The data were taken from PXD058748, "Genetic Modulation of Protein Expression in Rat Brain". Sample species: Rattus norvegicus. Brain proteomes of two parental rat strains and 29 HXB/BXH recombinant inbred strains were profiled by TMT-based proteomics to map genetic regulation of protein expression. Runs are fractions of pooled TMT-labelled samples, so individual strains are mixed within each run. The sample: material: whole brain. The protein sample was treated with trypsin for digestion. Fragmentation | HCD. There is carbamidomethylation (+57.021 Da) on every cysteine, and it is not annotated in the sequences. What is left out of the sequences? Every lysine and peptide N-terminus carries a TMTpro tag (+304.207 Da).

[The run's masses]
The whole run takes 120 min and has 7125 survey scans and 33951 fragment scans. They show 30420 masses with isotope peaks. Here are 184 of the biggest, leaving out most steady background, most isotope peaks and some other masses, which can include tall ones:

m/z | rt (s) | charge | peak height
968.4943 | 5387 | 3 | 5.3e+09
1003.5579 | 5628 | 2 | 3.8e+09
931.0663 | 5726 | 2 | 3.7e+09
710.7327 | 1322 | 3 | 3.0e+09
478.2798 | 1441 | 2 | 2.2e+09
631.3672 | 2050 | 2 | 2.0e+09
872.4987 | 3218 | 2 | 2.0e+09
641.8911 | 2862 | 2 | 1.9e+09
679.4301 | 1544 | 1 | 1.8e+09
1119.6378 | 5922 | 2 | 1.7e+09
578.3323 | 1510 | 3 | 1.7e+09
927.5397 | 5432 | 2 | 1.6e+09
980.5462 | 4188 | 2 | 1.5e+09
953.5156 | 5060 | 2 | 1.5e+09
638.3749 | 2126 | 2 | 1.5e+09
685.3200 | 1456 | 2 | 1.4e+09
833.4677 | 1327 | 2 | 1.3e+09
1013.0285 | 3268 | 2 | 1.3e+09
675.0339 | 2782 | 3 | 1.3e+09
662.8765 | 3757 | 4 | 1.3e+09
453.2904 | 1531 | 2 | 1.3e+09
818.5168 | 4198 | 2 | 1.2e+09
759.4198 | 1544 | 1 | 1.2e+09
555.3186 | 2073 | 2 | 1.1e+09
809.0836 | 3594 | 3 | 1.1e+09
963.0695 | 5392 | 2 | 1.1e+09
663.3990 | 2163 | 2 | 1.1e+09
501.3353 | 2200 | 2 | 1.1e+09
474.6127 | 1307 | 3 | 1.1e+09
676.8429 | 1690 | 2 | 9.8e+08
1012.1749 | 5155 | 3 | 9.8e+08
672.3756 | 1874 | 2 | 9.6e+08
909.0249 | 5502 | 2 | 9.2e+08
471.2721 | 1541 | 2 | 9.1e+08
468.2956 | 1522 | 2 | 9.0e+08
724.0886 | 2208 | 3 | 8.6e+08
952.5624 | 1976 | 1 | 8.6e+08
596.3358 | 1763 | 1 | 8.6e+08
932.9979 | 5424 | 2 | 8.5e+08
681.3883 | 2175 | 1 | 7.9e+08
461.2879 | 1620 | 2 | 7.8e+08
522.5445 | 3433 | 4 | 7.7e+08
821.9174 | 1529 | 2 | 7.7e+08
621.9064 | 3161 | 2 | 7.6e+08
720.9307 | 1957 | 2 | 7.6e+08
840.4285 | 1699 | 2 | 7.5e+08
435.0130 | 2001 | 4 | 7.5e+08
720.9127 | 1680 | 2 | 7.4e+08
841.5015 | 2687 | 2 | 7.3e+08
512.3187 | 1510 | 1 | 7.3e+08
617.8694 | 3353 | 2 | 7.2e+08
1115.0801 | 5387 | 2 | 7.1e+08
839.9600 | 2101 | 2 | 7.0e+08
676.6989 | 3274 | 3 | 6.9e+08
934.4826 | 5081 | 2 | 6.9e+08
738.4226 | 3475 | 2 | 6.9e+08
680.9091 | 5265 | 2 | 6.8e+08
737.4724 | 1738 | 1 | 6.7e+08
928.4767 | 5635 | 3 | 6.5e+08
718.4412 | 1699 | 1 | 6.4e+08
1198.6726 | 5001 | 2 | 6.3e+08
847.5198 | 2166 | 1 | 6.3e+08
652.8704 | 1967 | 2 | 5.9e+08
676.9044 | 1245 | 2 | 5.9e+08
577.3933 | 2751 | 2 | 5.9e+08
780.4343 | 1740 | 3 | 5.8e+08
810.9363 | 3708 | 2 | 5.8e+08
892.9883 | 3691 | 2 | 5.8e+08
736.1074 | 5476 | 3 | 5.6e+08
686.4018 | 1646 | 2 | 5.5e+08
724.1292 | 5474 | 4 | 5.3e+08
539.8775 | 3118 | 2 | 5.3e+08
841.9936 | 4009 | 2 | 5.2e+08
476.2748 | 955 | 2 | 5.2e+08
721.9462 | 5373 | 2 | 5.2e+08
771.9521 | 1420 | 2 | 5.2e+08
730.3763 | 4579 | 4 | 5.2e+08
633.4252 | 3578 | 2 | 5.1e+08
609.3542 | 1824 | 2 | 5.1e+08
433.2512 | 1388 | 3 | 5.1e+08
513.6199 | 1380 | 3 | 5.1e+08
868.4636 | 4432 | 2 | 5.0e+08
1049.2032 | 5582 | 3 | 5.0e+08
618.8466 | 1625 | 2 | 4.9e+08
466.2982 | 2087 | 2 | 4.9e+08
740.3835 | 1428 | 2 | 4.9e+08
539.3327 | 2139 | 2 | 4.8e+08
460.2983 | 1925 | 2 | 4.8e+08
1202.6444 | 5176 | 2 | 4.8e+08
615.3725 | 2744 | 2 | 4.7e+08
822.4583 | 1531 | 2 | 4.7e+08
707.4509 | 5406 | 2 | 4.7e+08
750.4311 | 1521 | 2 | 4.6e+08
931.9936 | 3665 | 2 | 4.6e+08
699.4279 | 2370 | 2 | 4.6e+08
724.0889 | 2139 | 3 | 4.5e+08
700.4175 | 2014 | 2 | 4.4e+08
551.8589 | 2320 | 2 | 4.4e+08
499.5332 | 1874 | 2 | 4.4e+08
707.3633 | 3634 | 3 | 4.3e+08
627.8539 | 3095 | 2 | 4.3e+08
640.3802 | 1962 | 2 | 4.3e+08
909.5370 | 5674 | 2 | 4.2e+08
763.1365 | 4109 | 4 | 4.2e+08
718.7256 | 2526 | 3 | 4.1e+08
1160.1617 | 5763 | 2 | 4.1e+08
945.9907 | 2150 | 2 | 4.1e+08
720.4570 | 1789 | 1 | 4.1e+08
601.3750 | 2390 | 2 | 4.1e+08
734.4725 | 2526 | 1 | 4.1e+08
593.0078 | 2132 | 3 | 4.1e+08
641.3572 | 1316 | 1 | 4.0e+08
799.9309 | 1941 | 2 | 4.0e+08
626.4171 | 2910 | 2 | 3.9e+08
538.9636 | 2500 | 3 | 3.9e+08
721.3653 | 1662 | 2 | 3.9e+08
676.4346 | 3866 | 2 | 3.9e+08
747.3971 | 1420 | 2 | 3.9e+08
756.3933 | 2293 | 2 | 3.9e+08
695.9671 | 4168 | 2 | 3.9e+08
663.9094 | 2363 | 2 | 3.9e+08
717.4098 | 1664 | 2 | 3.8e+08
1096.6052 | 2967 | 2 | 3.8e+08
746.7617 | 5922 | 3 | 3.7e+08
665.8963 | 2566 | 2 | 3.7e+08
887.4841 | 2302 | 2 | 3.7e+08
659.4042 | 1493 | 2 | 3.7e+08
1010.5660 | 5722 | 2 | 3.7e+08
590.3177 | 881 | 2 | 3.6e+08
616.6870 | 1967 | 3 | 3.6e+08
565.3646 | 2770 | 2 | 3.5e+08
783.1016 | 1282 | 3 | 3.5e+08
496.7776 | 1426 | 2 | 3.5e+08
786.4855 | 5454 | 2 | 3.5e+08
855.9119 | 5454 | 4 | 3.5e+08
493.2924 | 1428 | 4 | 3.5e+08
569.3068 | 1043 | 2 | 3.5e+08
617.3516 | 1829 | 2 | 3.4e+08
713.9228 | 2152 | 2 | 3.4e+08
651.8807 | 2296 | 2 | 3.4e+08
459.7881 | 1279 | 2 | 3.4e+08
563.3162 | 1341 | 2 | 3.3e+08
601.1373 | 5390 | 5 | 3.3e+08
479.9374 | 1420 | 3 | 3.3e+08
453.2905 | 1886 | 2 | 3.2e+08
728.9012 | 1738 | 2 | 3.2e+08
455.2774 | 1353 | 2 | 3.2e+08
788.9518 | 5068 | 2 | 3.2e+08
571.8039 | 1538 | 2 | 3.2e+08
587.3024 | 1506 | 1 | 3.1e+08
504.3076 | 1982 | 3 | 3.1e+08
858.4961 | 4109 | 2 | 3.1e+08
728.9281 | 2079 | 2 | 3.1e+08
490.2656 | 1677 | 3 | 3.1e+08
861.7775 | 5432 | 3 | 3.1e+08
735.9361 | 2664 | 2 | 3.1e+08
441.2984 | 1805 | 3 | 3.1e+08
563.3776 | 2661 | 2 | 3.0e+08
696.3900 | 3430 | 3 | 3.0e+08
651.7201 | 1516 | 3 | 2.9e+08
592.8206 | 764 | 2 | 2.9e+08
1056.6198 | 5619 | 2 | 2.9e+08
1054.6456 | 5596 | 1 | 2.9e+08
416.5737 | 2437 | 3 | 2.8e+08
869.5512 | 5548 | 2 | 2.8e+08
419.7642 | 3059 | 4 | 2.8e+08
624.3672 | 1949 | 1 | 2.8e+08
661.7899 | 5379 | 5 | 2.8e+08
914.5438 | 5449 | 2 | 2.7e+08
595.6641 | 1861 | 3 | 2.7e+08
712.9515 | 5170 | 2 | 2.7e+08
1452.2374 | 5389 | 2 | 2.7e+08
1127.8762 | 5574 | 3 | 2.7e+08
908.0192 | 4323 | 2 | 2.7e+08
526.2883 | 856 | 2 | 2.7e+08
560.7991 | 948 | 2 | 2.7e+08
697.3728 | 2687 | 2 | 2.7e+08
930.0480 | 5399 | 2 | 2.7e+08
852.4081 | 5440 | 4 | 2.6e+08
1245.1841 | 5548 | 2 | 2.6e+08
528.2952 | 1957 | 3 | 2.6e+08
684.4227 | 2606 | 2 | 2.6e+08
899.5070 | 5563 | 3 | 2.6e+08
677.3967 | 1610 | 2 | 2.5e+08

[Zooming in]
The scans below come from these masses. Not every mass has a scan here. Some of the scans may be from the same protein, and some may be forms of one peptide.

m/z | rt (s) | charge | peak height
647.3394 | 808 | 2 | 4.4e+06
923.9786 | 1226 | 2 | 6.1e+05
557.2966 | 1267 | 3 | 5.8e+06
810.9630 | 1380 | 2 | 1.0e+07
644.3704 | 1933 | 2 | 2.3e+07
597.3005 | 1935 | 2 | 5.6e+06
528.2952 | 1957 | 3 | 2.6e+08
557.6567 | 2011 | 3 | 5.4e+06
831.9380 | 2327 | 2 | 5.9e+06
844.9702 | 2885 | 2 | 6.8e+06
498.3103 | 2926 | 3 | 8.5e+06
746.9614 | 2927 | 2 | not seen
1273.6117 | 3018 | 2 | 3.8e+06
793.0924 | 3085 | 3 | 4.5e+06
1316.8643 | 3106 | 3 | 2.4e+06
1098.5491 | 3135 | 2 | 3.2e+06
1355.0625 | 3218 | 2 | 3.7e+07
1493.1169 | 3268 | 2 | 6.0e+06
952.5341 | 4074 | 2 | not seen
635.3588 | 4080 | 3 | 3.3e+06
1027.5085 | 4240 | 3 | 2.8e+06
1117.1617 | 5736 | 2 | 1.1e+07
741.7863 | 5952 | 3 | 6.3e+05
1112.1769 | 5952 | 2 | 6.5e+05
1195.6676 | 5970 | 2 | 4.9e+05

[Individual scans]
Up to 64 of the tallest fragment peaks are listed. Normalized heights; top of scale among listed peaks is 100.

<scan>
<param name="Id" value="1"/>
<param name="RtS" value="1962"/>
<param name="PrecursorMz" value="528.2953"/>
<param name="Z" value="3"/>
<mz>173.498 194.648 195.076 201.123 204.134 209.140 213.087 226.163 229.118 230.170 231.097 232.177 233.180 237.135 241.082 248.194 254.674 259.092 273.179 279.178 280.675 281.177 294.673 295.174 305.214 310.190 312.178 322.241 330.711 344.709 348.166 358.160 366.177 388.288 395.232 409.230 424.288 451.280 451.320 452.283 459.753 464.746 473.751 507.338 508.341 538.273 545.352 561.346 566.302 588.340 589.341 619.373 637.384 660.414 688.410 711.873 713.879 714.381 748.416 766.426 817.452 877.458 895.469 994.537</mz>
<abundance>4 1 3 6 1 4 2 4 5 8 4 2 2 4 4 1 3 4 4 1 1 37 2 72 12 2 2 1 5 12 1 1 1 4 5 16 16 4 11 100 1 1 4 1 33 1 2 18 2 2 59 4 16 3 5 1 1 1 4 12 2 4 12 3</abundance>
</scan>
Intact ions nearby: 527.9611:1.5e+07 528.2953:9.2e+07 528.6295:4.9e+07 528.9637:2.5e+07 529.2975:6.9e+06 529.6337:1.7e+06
Peptide: FHVEEEGK
Conf.: 0.99
Ion assignments: 201.12 = internal VE-CO; 209.14 = internal HV-CO; 226.16 = y1++; 229.12 = internal VE; 231.10 = internal EE-CO; 237.14 = internal HV; 241.08 = internal EE-H2O; 254.67 = y2++; 259.09 = internal EE; 295.17 = b2++; 305.21 = whole tag; 310.19 = y3-H2O++; 344.71 = b3++; 348.17 = internal HVE-H2O; 358.16 = internal VEE; 366.18 = internal HVE; 409.23 = b4++; 424.29 = a1; 451.32 = y1; 452.28 = b1; 464.75 = b5-H2O++; 473.75 = b5++; 508.34 = y2; 538.27 = b6++; 561.35 = a2; 566.30 = y7++; 589.34 = b2; 619.37 = y3-H2O; 637.38 = y3; 660.41 = a3; 688.41 = b3; 748.42 = y4-H2O; 766.43 = y4; 817.45 = b4; 877.46 = y5-H2O; 895.47 = y5; 994.54 = y6

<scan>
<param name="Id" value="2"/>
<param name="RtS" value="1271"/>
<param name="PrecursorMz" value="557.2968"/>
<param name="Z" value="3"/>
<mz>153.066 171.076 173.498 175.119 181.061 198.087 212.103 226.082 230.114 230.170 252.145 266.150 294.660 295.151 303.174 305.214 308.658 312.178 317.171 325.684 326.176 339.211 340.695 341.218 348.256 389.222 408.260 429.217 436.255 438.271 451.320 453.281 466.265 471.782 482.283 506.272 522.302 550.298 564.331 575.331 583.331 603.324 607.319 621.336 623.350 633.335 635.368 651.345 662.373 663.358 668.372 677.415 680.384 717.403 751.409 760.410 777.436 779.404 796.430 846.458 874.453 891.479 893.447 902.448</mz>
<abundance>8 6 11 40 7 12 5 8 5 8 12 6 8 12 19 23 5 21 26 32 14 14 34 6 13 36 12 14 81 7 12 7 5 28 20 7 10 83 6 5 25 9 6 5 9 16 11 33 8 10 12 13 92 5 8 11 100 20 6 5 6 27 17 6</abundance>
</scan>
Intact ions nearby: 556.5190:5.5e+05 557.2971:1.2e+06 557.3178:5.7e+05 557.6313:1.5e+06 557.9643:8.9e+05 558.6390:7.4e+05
Peptide: MNTQNPPTGIHR
Conf.: 0.99
Ion assignments: 175.12 = y1; 212.10 = internal NP; 230.11 = internal TQ; 295.15 = y2-NH3; 305.21 = whole tag; 312.18 = y2; 340.70 = y6++; 389.22 = y7++; 408.26 = a1; 436.26 = b1; 466.27 = internal PPTGI; 482.28 = y4; 506.27 = internal PTGIH; 522.30 = a2; 550.30 = b2; 583.33 = y5; 603.32 = internal PPTGIH; 623.35 = a3; 633.34 = b3-H2O; 651.35 = b3; 662.37 = y6-H2O; 663.36 = y6-NH3; 680.38 = y6; 751.41 = a4; 760.41 = y7-NH3; 777.44 = y7; 779.40 = b4; 874.45 = y8-NH3; 891.48 = y8; 893.45 = b5

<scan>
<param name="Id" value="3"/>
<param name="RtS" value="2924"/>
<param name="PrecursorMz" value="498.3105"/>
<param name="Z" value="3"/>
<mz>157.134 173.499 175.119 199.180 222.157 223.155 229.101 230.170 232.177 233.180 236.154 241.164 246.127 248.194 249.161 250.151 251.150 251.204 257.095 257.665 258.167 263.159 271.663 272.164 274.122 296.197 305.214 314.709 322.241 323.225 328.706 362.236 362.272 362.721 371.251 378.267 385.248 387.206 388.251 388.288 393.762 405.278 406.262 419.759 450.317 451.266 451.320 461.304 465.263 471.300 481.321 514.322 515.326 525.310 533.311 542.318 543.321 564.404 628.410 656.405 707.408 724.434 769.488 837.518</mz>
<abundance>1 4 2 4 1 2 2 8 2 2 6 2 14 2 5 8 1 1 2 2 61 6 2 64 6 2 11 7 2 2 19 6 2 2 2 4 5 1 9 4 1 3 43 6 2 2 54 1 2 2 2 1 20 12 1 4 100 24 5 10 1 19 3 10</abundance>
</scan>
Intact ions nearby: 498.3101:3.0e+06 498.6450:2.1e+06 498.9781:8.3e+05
Peptide: THILCIK
Conf.: 0.85
Runners-up: THLLCLK [0.10]
The sequence fits with Ile and with Leu.
Ion assignments for the first candidate: 223.16 = internal HI-CO; 246.13 = internal LC-CO; 251.15 = internal HI; 263.16 = b2-H2O++; 272.16 = b2++; 274.12 = internal LC; 305.21 = whole tag; 328.71 = b3++; 362.72 = y3++; 378.27 = a1; 385.25 = b4++; 387.21 = internal ILC; 406.26 = b1; 451.32 = y1; 465.26 = b5++; 515.33 = a2; 525.31 = b2-H2O; 543.32 = b2; 564.40 = y2; 628.41 = a3; 656.41 = b3; 707.41 = y3-NH3; 724.43 = y3; 769.49 = b4; 837.52 = y4

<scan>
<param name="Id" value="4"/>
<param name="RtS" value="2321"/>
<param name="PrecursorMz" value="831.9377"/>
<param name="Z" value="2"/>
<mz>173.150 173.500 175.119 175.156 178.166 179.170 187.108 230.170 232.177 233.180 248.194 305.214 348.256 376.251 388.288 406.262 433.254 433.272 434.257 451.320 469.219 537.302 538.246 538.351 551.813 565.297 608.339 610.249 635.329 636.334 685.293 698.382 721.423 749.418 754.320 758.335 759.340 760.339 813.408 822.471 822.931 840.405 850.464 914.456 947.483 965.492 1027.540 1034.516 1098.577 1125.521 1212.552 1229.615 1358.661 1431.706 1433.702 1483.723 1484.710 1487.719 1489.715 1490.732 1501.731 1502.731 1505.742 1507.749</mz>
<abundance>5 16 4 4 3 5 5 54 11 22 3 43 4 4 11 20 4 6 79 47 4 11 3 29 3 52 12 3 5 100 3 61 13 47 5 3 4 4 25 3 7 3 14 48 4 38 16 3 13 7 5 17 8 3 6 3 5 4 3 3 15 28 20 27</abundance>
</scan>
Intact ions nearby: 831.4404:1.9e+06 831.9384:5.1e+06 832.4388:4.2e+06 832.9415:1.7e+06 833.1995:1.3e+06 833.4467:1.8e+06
Peptide: EMAITDCSK
Conf.: 0.99
Ion assignments: 305.21 = whole tag; 406.26 = a1; 434.26 = b1; 451.32 = y1; 537.30 = a2; 538.35 = y2; 565.30 = b2; 608.34 = a3; 636.33 = b3; 698.38 = y3; 721.42 = a4; 749.42 = b4; 813.41 = y4; 822.47 = a5; 822.93 = prec-H2O++; 850.46 = b5; 914.46 = y5; 947.48 = b6-H2O; 965.49 = b6; 1027.54 = y6; 1098.58 = y7; 1125.52 = b7; 1212.55 = b8; 1229.62 = y8

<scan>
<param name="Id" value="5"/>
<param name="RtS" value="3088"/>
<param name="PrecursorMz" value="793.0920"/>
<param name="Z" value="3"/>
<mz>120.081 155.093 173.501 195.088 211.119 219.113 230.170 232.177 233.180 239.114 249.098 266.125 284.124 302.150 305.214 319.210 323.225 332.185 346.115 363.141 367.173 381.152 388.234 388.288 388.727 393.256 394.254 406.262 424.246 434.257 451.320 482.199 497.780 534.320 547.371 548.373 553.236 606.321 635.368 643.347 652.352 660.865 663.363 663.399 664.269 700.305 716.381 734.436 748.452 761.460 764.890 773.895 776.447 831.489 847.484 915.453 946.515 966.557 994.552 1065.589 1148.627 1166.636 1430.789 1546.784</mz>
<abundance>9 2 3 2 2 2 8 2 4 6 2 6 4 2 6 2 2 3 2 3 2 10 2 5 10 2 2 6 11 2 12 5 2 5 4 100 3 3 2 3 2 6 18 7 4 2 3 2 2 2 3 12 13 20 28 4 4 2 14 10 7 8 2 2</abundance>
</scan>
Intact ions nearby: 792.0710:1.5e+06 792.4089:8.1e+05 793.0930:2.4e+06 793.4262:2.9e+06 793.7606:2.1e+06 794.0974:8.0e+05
Peptide: TQELAFATHQDPADPK
Conf.: 0.99
Ion assignments: 120.08 = immonium F; 211.12 = internal TH-CO; 219.11 = internal AF; 239.11 = internal TH; 266.13 = internal HQ; 284.12 = internal DPA; 305.21 = whole tag; 367.17 = internal THQ; 381.15 = internal HQD; 406.26 = b1; 451.32 = y1; 482.20 = internal THQD; 534.32 = b2; 548.37 = y2; 606.32 = y8++; 635.37 = a3; 643.35 = b9-H2O++; 652.35 = b9++; 663.36 = b3; 663.40 = y3; 716.38 = b10++; 734.44 = y4; 748.45 = a4; 764.89 = b11-H2O++; 773.90 = b11++; 776.45 = b4; 831.49 = y5; 847.48 = b5; 915.45 = b14++; 946.52 = y6; 966.56 = a6; 994.55 = b6; 1065.59 = b7; 1148.63 = b8-H2O; 1166.64 = b8; 1546.78 = b11

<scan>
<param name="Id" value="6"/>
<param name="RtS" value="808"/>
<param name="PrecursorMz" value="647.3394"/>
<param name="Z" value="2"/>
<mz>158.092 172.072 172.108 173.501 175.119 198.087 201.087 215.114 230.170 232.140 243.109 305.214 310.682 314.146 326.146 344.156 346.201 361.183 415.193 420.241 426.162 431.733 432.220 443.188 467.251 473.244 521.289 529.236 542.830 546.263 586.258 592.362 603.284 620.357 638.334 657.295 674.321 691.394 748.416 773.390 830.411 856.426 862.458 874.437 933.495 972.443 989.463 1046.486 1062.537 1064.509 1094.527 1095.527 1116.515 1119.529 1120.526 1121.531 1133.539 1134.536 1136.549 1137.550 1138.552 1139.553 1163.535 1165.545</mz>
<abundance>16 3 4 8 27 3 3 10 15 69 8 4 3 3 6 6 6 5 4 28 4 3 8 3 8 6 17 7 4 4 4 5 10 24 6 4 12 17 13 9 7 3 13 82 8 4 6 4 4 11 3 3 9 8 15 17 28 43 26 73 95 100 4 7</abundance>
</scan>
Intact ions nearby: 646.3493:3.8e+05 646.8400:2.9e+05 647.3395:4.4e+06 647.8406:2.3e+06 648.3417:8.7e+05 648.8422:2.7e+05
Peptide: DTVAGNAEGR
Conf.: 0.99
Ion assignments: 158.09 = y1-NH3; 172.07 = internal GN; 175.12 = y1; 201.09 = internal AE; 215.11 = y2-NH3; 232.14 = y2; 243.11 = internal AGN; 305.21 = whole tag; 314.15 = internal AGNA; 344.16 = y3-NH3; 361.18 = y3; 415.19 = y4-NH3; 420.24 = b1; 432.22 = y4; 521.29 = b2; 529.24 = y5-NH3; 546.26 = y5; 586.26 = y6-NH3; 592.36 = a3; 603.28 = y6; 620.36 = b3; 638.33 = prec-H2O++; 657.30 = y7-NH3; 674.32 = y7; 691.39 = b4; 748.42 = b5; 773.39 = y8; 856.43 = y9-H2O; 862.46 = b6; 874.44 = y9; 933.50 = b7; 1062.54 = b8

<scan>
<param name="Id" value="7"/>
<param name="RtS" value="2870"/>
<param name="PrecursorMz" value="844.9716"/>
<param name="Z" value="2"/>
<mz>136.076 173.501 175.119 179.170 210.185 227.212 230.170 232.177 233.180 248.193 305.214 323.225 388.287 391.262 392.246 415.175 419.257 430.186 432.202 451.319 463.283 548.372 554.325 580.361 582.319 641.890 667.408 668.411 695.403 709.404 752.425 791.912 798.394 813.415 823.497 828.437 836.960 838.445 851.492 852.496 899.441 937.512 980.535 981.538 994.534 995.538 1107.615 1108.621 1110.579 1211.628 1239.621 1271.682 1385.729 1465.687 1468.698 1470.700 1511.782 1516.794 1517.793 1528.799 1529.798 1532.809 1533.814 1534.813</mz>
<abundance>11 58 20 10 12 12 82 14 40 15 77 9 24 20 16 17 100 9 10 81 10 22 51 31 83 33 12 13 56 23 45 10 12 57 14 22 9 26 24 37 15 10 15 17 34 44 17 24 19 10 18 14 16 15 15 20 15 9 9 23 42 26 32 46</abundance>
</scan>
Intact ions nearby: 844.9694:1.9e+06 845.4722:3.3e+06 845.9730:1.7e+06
Peptide: NYLGVEEEK
Conf.: 0.99
Ion assignments: 136.08 = immonium Y; 305.21 = whole tag; 391.26 = a1; 419.26 = b1; 451.32 = y1; 580.36 = y2; 582.32 = b2; 667.41 = a3; 695.40 = b3; 709.40 = y3; 752.43 = b4; 823.50 = a5; 838.45 = y4; 851.49 = b5; 937.51 = y5; 980.54 = b6; 981.54 = b6 iso1; 994.53 = y6; 1107.62 = y7; 1108.62 = y7 iso1

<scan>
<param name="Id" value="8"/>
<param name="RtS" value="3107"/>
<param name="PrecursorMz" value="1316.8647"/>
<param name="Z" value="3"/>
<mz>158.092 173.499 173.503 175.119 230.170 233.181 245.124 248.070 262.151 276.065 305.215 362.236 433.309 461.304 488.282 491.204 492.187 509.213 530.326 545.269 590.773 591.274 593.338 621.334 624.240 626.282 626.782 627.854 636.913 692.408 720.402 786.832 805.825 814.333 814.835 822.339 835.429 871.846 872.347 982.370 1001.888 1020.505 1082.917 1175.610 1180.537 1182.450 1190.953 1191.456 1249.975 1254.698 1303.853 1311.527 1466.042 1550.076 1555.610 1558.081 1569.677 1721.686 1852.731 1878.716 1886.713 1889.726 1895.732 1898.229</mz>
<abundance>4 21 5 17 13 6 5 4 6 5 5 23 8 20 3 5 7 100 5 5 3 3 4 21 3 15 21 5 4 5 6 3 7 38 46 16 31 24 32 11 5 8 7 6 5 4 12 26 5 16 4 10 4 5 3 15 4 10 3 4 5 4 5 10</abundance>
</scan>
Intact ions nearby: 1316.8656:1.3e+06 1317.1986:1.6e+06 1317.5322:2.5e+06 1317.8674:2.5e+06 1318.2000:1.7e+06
Peptide: GVCVDGQCICDSEYSGDDCSELRCPTDCSSR
Conf.: 0.99
Ion assignments: 158.09 = y1-NH3; 175.12 = y1; 245.12 = y2-NH3; 248.07 = internal CS; 262.15 = y2; 276.07 = internal CD; 305.22 = whole tag; 362.24 = b1; 433.31 = a2; 461.30 = b2; 491.20 = y4-H2O; 492.19 = y4-NH3; 509.21 = y4; 593.34 = a3; 621.33 = b3; 624.24 = y5; 626.28 = y10++; 626.78 = y10++ iso1; 692.41 = a4; 720.40 = b4; 805.83 = y13-NH3++; 814.33 = y13++; 814.84 = y13++ iso1; 822.34 = y7; 835.43 = b5; 871.85 = y14++; 872.35 = y14++ iso1; 982.37 = y8; 1020.51 = b7; 1082.92 = y18++; 1180.54 = b8; 1182.45 = y20-NH3++; 1190.95 = y20++; 1191.46 = y20++ iso1; 1555.61 = b24-NH3++; 1878.72 = b30-H2O++

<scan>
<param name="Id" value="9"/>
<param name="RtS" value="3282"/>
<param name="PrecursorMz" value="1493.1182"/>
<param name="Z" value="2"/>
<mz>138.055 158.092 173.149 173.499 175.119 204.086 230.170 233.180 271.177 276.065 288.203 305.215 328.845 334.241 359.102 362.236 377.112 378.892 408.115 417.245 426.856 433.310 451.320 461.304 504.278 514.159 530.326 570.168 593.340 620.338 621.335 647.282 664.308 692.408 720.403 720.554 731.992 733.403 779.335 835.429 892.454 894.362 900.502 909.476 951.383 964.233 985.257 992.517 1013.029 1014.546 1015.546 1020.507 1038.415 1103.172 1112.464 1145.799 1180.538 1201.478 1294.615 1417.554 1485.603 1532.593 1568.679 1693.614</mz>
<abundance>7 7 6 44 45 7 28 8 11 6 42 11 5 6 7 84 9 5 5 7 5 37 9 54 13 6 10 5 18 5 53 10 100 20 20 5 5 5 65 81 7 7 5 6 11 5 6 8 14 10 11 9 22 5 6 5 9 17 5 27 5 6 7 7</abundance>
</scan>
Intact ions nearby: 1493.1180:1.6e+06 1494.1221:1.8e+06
Relative to scan 8, the neutral mass is about 963.35 Da lighter. Shared peaks include scan 8's b1, b2, b3, b4, b5, b7, b8 and y1.
Peptide: GVCVDGQCICDSEYSGDDCSELR
Conf.: 0.99
Ion assignments: 158.09 = y1-NH3; 175.12 = y1; 271.18 = y2-NH3; 276.07 = internal CD; 288.20 = y2; 305.22 = whole tag; 334.24 = a1; 359.10 = internal CSE-H2O; 362.24 = b1; 377.11 = internal CSE; 417.25 = y3; 433.31 = a2; 461.30 = b2; 504.28 = y4; 593.34 = a3; 621.34 = b3; 647.28 = y5-NH3; 664.31 = y5; 692.41 = a4; 720.40 = b4; 779.34 = y6; 835.43 = b5; 892.45 = b6; 894.36 = y7; 951.38 = y8; 992.52 = a7; 1020.51 = b7; 1038.42 = y9; 1180.54 = b8; 1201.48 = y10; 1417.55 = y12; 1532.59 = y13; 1568.68 = b11

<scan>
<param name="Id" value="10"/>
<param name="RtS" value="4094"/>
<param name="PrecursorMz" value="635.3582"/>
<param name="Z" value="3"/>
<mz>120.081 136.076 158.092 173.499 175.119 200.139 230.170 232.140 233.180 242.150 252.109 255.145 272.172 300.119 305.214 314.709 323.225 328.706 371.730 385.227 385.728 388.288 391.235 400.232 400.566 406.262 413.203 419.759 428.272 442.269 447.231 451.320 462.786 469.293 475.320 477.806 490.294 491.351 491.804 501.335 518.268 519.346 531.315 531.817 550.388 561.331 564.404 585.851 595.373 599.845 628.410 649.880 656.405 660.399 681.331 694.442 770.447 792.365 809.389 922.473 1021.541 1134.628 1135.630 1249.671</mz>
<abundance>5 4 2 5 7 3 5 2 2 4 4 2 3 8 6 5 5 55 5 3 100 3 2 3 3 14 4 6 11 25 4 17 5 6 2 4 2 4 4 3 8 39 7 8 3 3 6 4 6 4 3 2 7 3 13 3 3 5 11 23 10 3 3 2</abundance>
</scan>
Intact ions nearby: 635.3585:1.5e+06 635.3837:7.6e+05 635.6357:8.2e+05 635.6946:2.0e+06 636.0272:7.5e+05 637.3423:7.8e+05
Peptide: TLHNLVIQYASQGR
Conf.: 0.99
Ion assignments: 136.08 = immonium Y; 158.09 = y1-NH3; 175.12 = y1; 232.14 = y2; 242.15 = internal IQ; 252.11 = internal HN; 305.21 = whole tag; 328.71 = b3++; 385.73 = b4++; 406.26 = b1; 442.27 = b5++; 447.23 = y4; 491.35 = a2; 491.80 = b6++; 501.34 = b2-H2O; 518.27 = y5; 519.35 = b2; 628.41 = a3; 656.41 = b3; 681.33 = y6; 770.45 = b4; 792.37 = y7-NH3; 809.39 = y7; 922.47 = y8; 1021.54 = y9; 1134.63 = y10; 1135.63 = y10 iso1

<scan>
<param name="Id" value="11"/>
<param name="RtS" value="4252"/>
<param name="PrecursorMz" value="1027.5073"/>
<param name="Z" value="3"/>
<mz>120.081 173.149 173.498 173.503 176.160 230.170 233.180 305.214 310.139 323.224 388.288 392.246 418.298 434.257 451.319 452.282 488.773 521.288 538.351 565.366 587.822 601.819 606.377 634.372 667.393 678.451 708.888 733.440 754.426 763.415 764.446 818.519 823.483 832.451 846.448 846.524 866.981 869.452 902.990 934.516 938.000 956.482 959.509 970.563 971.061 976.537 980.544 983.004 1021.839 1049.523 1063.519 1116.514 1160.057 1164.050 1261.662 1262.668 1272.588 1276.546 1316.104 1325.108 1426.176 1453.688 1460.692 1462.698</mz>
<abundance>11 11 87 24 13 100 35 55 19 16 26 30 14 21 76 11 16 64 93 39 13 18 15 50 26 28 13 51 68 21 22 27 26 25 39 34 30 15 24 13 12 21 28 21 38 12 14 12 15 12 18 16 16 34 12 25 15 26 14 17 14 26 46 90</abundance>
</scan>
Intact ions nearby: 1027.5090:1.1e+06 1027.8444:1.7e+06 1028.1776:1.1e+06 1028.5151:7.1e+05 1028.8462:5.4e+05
Peptide: SEIEGRPETIFQLCCSDSESK
Conf.: 0.99
Ion assignments: 120.08 = immonium F; 305.21 = whole tag; 392.25 = b1; 451.32 = y1; 488.77 = b6++; 521.29 = b2; 538.35 = y2; 601.82 = b8++; 606.38 = a3; 634.37 = b3; 667.39 = y3; 708.89 = b10++; 754.43 = y4; 763.42 = b4; 846.45 = b12++; 869.45 = y5; 902.99 = b13++; 956.48 = y6; 959.51 = b6-NH3; 976.54 = b6; 983.00 = b14++; 1021.84 = prec-NH3+++; 1116.51 = y7; 1164.05 = b17++; 1276.55 = y8

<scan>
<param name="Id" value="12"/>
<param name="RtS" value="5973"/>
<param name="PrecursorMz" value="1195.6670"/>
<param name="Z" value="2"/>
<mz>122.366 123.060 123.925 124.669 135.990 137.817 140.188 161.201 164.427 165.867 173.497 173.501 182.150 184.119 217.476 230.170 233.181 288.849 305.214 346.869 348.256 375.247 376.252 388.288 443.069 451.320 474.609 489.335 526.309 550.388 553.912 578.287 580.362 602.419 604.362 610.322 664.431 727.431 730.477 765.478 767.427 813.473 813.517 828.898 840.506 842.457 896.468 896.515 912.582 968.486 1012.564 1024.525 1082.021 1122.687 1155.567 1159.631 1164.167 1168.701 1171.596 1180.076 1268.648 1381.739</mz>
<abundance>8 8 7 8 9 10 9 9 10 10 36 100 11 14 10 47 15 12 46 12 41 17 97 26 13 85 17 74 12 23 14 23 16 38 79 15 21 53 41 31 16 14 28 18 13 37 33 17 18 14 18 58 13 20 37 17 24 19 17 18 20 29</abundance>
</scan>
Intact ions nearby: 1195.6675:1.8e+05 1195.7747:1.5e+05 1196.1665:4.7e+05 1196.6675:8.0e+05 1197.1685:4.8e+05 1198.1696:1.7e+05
Peptide: AIDYEQMLLLMTNVK
Conf.: 0.99
Ion assignments: 305.21 = whole tag; 348.26 = a1; 376.25 = b1; 451.32 = y1; 489.34 = b2; 550.39 = y2; 604.36 = b3; 664.43 = y3; 765.48 = y4; 767.43 = b4; 896.47 = b5; 896.52 = y5; 1024.53 = b6; 1122.69 = y7; 1155.57 = b7; 1268.65 = b8; 1381.74 = b9

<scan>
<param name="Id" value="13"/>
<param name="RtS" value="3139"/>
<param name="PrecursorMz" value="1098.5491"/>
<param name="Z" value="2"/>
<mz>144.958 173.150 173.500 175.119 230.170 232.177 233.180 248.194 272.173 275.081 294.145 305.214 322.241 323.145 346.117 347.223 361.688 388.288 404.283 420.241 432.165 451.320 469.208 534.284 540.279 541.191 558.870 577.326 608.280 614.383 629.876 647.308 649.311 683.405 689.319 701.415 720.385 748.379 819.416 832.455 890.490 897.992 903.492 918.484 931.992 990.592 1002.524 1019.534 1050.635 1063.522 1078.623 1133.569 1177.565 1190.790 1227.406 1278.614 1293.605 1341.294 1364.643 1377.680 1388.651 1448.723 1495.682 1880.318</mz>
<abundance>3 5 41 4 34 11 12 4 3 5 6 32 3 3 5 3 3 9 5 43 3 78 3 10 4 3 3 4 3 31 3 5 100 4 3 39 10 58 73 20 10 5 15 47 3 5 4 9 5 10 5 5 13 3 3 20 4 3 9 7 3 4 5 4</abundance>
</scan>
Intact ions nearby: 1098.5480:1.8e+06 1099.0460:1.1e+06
Peptide: DNDVAVTNCAMSYK
Conf.: 0.99
Ion assignments: 275.08 = internal NC; 305.21 = whole tag; 346.12 = internal NCA; 420.24 = b1; 451.32 = y1; 534.28 = b2; 614.38 = y2; 649.31 = b3; 683.41 = y3-H2O; 701.42 = y3; 720.39 = a4; 748.38 = b4; 819.42 = b5; 832.46 = y4; 890.49 = a6; 903.49 = y5; 918.48 = b6; 1019.53 = b7; 1063.52 = y6; 1133.57 = b8; 1177.57 = y7; 1278.61 = y8; 1293.61 = b9; 1364.64 = b10; 1377.68 = y9; 1448.72 = y10; 1495.68 = b11

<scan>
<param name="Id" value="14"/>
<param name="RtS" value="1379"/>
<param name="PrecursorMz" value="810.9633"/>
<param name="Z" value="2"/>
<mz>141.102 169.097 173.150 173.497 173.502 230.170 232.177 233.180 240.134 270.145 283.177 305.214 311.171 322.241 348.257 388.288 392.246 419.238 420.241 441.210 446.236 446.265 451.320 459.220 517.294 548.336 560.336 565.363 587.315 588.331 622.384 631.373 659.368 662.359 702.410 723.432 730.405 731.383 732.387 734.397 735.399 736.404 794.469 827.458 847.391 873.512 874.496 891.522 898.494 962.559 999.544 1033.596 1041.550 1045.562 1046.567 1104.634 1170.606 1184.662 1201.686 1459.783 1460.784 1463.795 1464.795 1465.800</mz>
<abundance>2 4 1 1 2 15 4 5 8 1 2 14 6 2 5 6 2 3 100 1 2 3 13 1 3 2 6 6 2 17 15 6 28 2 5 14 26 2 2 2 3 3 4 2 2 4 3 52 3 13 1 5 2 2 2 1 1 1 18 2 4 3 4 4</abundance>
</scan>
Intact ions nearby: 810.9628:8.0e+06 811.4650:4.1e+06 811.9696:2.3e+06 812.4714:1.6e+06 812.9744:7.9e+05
Peptide: DPAAAPATGNK
Conf.: 0.99
Ion assignments: 141.10 = internal PA-CO; 169.10 = internal PA; 240.13 = internal PAA; 270.15 = internal PAT; 305.21 = whole tag; 311.17 = internal PAAA; 392.25 = a1; 420.24 = b1; 441.21 = internal PATGN; 446.27 = y6++; 451.32 = y1; 517.29 = b2; 548.34 = y2-NH3; 560.34 = a3; 565.36 = y2; 588.33 = b3; 622.38 = y3; 631.37 = a4; 659.37 = b4; 702.41 = a5; 723.43 = y4; 730.41 = b5; 794.47 = y5; 827.46 = b6; 873.51 = y6-H2O; 874.50 = y6-NH3; 891.52 = y6; 898.49 = b7; 962.56 = y7; 999.54 = b8; 1033.60 = y8; 1104.63 = y9; 1170.61 = b10; 1184.66 = y10-NH3; 1201.69 = y10

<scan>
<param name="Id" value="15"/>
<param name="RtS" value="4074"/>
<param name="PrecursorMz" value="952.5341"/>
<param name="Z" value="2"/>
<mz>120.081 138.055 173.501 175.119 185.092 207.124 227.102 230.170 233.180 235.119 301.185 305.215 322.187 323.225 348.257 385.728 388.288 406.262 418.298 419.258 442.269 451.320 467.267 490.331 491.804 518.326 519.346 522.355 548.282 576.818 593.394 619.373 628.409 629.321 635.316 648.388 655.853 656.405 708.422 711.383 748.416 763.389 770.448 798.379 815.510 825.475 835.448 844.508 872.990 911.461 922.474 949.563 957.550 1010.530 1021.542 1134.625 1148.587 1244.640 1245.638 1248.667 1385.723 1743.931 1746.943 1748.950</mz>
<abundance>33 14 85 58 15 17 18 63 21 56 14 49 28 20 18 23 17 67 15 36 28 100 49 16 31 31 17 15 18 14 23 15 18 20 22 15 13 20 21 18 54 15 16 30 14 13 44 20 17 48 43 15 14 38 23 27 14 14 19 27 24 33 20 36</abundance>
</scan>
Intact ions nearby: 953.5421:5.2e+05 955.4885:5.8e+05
The same neutral mass as scan 10, at another charge and at about the same time. Shared peaks include scan 10's b1, b2, b3, b4, y1, y8, y9 and y10.
Peptide: TLHNLVIQYASQGR
Conf.: 0.99
Ion assignments: 175.12 = y1; 305.22 = whole tag; 406.26 = b1; 519.35 = b2; 628.41 = a3; 656.41 = b3; 770.45 = b4; 922.47 = y8; 1021.54 = y9; 1134.63 = y10; 1248.67 = y11; 1385.72 = y12

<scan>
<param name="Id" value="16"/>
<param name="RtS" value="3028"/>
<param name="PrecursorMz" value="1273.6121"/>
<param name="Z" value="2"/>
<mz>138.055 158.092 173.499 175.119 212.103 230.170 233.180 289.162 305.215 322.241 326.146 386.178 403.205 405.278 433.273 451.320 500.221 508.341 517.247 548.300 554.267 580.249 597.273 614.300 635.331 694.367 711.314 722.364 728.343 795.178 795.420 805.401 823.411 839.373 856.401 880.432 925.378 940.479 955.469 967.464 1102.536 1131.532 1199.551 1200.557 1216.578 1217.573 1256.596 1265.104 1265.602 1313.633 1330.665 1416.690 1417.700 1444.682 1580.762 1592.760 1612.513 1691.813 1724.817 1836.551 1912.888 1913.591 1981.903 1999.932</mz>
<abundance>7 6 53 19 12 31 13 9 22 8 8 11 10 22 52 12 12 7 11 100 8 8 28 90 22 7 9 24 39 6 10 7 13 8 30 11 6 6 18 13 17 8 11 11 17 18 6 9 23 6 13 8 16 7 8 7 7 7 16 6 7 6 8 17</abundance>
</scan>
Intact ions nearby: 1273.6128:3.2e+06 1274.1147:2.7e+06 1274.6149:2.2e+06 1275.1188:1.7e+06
Peptide: QDSSTGSYSINFVQNPNNNR
Conf.: 0.99
Ion assignments: 158.09 = y1-NH3; 175.12 = y1; 212.10 = internal NP; 289.16 = y2; 305.22 = whole tag; 326.15 = internal NPN; 386.18 = y3-NH3; 403.21 = y3; 405.28 = a1; 433.27 = b1; 500.22 = y4-NH3; 517.25 = y4; 548.30 = b2; 597.27 = y5-NH3; 614.30 = y5; 635.33 = b3; 694.37 = a4; 711.31 = y6-NH3; 722.36 = b4; 728.34 = y6; 795.42 = a5; 805.40 = b5-H2O; 823.41 = b5; 839.37 = y7-NH3; 856.40 = y7; 880.43 = b6; 955.47 = y8; 967.46 = b7; 1102.54 = y9; 1199.55 = b9-H2O; 1200.56 = b9-H2O iso1; 1216.58 = y10; 1217.57 = y10 iso1; 1265.10 = prec-NH3++; 1265.60 = prec-NH3++ iso1; 1416.69 = y12; 1444.68 = b11; 1981.90 = y18-NH3

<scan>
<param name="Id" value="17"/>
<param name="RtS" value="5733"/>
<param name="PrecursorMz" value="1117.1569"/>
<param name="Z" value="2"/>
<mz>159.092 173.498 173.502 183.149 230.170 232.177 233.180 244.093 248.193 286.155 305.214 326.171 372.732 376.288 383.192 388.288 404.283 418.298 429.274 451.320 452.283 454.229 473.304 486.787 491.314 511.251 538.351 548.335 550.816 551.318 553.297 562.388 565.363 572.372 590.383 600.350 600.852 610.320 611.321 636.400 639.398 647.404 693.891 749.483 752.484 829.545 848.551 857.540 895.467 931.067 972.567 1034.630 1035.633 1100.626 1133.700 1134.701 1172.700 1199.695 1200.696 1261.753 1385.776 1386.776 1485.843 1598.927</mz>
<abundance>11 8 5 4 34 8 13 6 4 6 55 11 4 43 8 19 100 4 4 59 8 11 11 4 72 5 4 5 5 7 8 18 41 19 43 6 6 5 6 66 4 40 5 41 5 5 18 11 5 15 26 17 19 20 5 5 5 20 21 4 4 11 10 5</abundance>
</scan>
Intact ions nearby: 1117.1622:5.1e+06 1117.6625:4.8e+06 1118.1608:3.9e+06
Peptide: VSVGPLDQVWVIANK
Conf.: 0.90
Ion assignments: 159.09 = immonium W; 244.09 = internal DQ; 286.16 = internal VW; 305.21 = whole tag; 326.17 = internal PLD; 376.29 = a1; 383.19 = internal GPLD; 404.28 = b1; 451.32 = y1; 454.23 = internal PLDQ; 473.30 = b2-H2O; 491.31 = b2; 548.34 = y2-NH3; 553.30 = internal PLDQV; 562.39 = a3; 565.36 = y2; 572.37 = b3-H2O; 590.38 = b3; 636.40 = y3; 647.40 = b4; 749.48 = y4; 829.55 = a6; 848.55 = y5; 857.54 = b6; 972.57 = b7; 1034.63 = y6; 1035.63 = y6 iso1; 1100.63 = b8; 1133.70 = y7; 1134.70 = y7 iso1; 1199.70 = b9; 1200.70 = b9 iso1; 1261.75 = y8; 1385.78 = b10

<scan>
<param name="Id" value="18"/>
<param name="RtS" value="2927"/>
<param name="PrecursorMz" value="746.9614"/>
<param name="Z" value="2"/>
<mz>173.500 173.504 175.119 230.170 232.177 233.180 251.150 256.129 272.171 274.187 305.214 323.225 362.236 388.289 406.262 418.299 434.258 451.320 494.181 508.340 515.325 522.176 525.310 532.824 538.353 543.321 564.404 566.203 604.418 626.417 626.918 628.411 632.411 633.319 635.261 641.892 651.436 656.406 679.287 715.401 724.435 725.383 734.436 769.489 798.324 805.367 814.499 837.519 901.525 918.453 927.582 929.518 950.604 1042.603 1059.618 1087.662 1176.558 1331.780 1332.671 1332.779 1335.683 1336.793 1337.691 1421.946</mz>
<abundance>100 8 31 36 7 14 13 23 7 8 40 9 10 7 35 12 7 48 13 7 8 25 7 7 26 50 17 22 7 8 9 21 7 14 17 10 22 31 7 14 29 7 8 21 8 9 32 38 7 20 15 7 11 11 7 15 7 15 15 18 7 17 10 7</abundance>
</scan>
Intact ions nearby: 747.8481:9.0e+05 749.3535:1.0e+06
The same neutral mass as scan 3, at another charge and at about the same time. Shared peaks include that scan's b1, b2, b3, b4, y1, y2, y3 and y4.
Peptide: THILCIK
Conf.: 0.85
Runners-up: THLLCLK [0.10]
The sequence fits with Ile and with Leu.
Ion assignments for the first candidate: 305.21 = whole tag; 406.26 = b1; 451.32 = y1; 515.33 = a2; 525.31 = b2-H2O; 543.32 = b2; 564.40 = y2; 628.41 = a3; 656.41 = b3; 724.44 = y3; 769.49 = b4; 837.52 = y4; 901.53 = a5; 929.52 = b5; 950.60 = y5; 1042.60 = b6; 1087.66 = y6

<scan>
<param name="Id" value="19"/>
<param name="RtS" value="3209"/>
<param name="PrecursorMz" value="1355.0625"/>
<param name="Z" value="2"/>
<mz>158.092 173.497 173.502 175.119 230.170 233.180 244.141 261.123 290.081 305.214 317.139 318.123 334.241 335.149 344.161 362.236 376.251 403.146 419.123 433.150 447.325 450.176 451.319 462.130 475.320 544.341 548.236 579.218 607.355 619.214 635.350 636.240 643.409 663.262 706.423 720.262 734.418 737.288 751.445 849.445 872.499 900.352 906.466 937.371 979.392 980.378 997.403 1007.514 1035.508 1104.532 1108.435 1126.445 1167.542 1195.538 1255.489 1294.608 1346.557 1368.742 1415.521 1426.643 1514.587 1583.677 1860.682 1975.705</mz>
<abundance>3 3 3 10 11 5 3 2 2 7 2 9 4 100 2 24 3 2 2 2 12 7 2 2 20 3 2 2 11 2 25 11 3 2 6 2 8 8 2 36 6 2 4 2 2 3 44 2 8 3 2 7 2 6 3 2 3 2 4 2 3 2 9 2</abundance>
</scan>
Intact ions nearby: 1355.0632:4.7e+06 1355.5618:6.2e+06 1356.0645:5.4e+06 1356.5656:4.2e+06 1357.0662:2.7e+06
Peptide: GLCVDGECVCEEPYTGEDCR
Conf.: 0.99
Ion assignments: 158.09 = y1-NH3; 175.12 = y1; 261.12 = internal PY; 290.08 = internal EC; 305.21 = whole tag; 317.14 = y2-H2O; 318.12 = y2-NH3; 334.24 = a1; 335.15 = y2; 362.24 = b1; 403.15 = internal TGED; 419.12 = internal CEE; 433.15 = y3-NH3; 447.33 = a2; 450.18 = y3; 462.13 = internal DGEC; 475.32 = b2; 548.24 = internal PYTGE; 579.22 = y4; 607.36 = a3; 619.21 = y5-NH3; 635.35 = b3; 636.24 = y5; 663.26 = internal PYTGED; 706.42 = a4; 720.26 = y6-NH3; 734.42 = b4; 737.29 = y6; 849.45 = b5; 900.35 = y7; 906.47 = b6; 979.39 = y8-H2O; 980.38 = y8-NH3; 997.40 = y8; 1007.51 = a7; 1035.51 = b7; 1108.44 = y9-H2O; 1126.45 = y9; 1167.54 = a8; 1195.54 = b8; 1255.49 = y10; 1294.61 = b9; 1346.56 = prec-NH3++; 1415.52 = y11; 1514.59 = y12; 1583.68 = b11; 1860.68 = y15; 1975.71 = y16

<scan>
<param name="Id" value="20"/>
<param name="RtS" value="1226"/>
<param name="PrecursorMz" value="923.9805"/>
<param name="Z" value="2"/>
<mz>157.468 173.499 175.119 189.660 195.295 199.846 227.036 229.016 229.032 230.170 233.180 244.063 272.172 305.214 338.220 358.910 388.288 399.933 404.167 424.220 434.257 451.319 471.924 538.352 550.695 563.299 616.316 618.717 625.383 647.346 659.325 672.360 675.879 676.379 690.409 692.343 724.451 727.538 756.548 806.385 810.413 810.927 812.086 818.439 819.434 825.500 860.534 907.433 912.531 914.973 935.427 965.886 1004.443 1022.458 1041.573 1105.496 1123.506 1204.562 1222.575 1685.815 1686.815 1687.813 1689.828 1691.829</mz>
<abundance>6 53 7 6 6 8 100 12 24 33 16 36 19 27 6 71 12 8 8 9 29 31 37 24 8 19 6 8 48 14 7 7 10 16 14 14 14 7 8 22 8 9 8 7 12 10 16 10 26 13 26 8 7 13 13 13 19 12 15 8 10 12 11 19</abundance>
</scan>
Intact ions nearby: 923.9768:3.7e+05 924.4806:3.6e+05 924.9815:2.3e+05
Peptide: EEENESTVSSK
Conf.: 0.99
Ion assignments: 305.21 = whole tag; 434.26 = b1; 451.32 = y1; 538.35 = y2; 563.30 = b2; 625.38 = y3; 692.34 = b3; 724.45 = y4; 806.39 = b4; 825.50 = y5; 907.43 = a5; 912.53 = y6; 914.97 = prec-H2O++; 935.43 = b5; 1004.44 = b6-H2O; 1022.46 = b6; 1041.57 = y7; 1105.50 = b7-H2O; 1123.51 = b7; 1204.56 = b8-H2O; 1222.58 = b8

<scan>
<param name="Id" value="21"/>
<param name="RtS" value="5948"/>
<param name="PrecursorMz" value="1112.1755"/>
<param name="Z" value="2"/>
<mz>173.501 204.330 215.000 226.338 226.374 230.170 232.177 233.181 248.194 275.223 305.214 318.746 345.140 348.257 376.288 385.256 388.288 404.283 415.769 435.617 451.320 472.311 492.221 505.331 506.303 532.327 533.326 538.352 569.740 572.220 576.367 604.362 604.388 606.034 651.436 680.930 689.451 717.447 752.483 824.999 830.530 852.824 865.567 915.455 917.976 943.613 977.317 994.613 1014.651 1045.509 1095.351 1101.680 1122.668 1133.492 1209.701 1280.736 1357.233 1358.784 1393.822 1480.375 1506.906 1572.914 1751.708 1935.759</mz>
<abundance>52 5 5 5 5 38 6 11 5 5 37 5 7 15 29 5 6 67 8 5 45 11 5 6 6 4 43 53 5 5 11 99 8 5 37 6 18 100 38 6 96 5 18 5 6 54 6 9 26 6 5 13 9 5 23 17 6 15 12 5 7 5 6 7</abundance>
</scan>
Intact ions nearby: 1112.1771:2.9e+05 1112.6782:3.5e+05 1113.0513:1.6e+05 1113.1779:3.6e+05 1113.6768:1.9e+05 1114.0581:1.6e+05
Peptide: VEAILLASQELTLSK
Conf.: 0.99
Ion assignments: 305.21 = whole tag; 345.14 = internal SQE; 376.29 = a1; 404.28 = b1; 451.32 = y1; 505.33 = a2; 533.33 = b2; 538.35 = y2; 576.37 = a3; 604.36 = b3; 651.44 = y3; 689.45 = a4; 717.45 = b4; 752.48 = y4; 830.53 = b5; 865.57 = y5; 943.61 = b6; 994.61 = y6; 1014.65 = b7; 1101.68 = b8; 1122.67 = y7; 1209.70 = y8; 1280.74 = y9; 1358.78 = b10; 1393.82 = y10; 1506.91 = y11; 1572.91 = b12

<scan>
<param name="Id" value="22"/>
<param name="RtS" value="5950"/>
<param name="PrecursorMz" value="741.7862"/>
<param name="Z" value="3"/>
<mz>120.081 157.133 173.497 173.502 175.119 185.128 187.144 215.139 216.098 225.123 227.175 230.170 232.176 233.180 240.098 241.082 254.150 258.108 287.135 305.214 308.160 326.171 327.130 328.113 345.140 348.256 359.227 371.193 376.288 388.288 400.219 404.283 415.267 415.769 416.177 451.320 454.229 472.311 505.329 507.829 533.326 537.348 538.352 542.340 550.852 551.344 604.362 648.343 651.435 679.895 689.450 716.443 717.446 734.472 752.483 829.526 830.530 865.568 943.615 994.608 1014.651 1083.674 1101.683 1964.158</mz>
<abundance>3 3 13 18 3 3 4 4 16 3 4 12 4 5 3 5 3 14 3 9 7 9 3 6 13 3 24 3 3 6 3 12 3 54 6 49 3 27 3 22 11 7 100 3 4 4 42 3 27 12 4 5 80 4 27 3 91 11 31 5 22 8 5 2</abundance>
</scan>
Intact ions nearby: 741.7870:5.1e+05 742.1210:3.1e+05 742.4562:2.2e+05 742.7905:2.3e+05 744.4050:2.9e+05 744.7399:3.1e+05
The same neutral mass as scan 21, in a different charge state and at about the same time. The peaks in common include that scan's b7, b8, y1, y2, y3, y4, y5 and y6.
Peptide: VEAILLASQELTLSK
Conf.: 0.99
Ion assignments: 157.13 = internal AI-CO; 185.13 = internal AI; 187.14 = internal LT-CO; 215.14 = internal LT; 216.10 = internal SQ; 227.18 = internal IL; 240.10 = internal QE-H2O; 258.11 = internal QE; 287.14 = internal ASQ; 305.21 = whole tag; 327.13 = internal SQE-H2O; 345.14 = internal SQE; 371.19 = internal QEL; 376.29 = a1; 400.22 = internal LASQ; 404.28 = b1; 416.18 = internal ASQE; 451.32 = y1; 505.33 = a2; 533.33 = b2; 538.35 = y2; 604.36 = b3; 651.44 = y3; 689.45 = a4; 717.45 = b4; 734.47 = y4-H2O; 752.48 = y4; 830.53 = b5; 865.57 = y5; 943.62 = b6; 994.61 = y6; 1014.65 = b7; 1083.67 = b8-H2O; 1101.68 = b8

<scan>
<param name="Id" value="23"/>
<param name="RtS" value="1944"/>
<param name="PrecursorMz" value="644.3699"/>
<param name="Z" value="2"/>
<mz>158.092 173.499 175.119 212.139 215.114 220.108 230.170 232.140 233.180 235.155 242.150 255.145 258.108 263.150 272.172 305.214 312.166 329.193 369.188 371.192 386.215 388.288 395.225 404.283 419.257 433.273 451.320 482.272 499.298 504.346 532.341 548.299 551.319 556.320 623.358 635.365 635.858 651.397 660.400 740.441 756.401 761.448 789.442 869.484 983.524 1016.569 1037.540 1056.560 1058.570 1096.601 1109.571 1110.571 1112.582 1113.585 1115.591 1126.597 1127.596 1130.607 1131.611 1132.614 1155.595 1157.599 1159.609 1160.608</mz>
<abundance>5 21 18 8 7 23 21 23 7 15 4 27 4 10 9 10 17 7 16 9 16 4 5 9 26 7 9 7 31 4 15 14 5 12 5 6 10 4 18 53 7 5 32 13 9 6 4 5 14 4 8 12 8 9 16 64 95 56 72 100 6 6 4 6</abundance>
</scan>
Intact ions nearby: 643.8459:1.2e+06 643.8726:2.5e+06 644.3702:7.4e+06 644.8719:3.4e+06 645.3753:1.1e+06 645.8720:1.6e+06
Peptide: NLQEIGGPR
Conf.: 0.99
Ion assignments: 158.09 = y1-NH3; 175.12 = y1; 255.15 = y2-NH3; 272.17 = y2; 305.21 = whole tag; 312.17 = y3-NH3; 329.19 = y3; 369.19 = y4-NH3; 371.19 = internal LQE; 386.22 = y4; 419.26 = b1; 482.27 = y5-NH3; 499.30 = y5; 504.35 = a2; 532.34 = b2; 635.37 = prec-H2O++; 635.86 = prec-NH3++; 660.40 = b3; 756.40 = y7; 761.45 = a4; 789.44 = b4; 869.48 = y8; 1016.57 = b7; 1096.60 = b8-NH3

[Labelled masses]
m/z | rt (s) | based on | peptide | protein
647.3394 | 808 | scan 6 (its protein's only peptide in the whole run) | DTVAGNAEGR | Cad (rests on one peptide)
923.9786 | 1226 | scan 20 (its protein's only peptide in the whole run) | EEENESTVSSK | Senp7 (rests on one peptide)
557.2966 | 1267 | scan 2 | MNTQNPPTGIHR | Ocrl
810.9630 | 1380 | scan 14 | DPAAAPATGNK | Ogdh
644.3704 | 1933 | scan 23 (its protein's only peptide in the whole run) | NLQEIGGPR | Gla (rests on one peptide)
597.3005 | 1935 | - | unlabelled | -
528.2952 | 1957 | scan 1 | FHVEEEGK | Pgk1
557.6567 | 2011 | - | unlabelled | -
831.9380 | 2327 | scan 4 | EMAITDCSK | Ttc1
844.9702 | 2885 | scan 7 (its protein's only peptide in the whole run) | NYLGVEEEK | Slc39a10 (rests on one peptide)
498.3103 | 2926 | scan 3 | THILCIK | Pc
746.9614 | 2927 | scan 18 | THILCIK | Pc
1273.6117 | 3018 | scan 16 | QDSSTGSYSINFVQNPNNNR | Ttc1
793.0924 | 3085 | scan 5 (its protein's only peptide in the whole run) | TQELAFATHQDPADPK | Dock7 (rests on one peptide)
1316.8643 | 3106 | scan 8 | GVCVDGQCICDSEYSGDDCSELRCPTDCSSR | Tnr
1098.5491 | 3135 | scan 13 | DNDVAVTNCAMSYK | Tnr
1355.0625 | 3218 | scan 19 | GLCVDGECVCEEPYTGEDCR | Tnr
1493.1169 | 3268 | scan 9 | GVCVDGQCICDSEYSGDDCSELR | Tnr
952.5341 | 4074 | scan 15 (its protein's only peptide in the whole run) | TLHNLVIQYASQGR | Klc2 (or a close relative) (rests on one peptide)
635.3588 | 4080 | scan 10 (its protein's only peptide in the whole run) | TLHNLVIQYASQGR | Klc2 (or a close relative) (rests on one peptide)
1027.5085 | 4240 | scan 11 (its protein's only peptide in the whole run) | SEIEGRPETIFQLCCSDSESK | Tiam2 (rests on one peptide)
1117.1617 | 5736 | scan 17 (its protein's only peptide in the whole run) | VSVGPLDQVWVIANK | Tecpr1 (rests on one peptide)
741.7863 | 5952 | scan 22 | VEAILLASQELTLSK | Daam2
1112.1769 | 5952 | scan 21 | VEAILLASQELTLSK | Daam2
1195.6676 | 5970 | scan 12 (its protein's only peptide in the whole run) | AIDYEQMLLLMTNVK | Vps50 (rests on one peptide)

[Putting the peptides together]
- Scans 4 and 16: 2 peptides of Tetratricopeptide repeat protein 1 (Ttc1, F7ER79). These scans cover residues 172-180 and 273-292 of its 292 residues.
- Scans 8, 9, 13 and 19: 4 peptides of Tenascin-R (Tnr, Q05546). These scans cover residues 212-262 and 1280-1293 of its 1356 residues.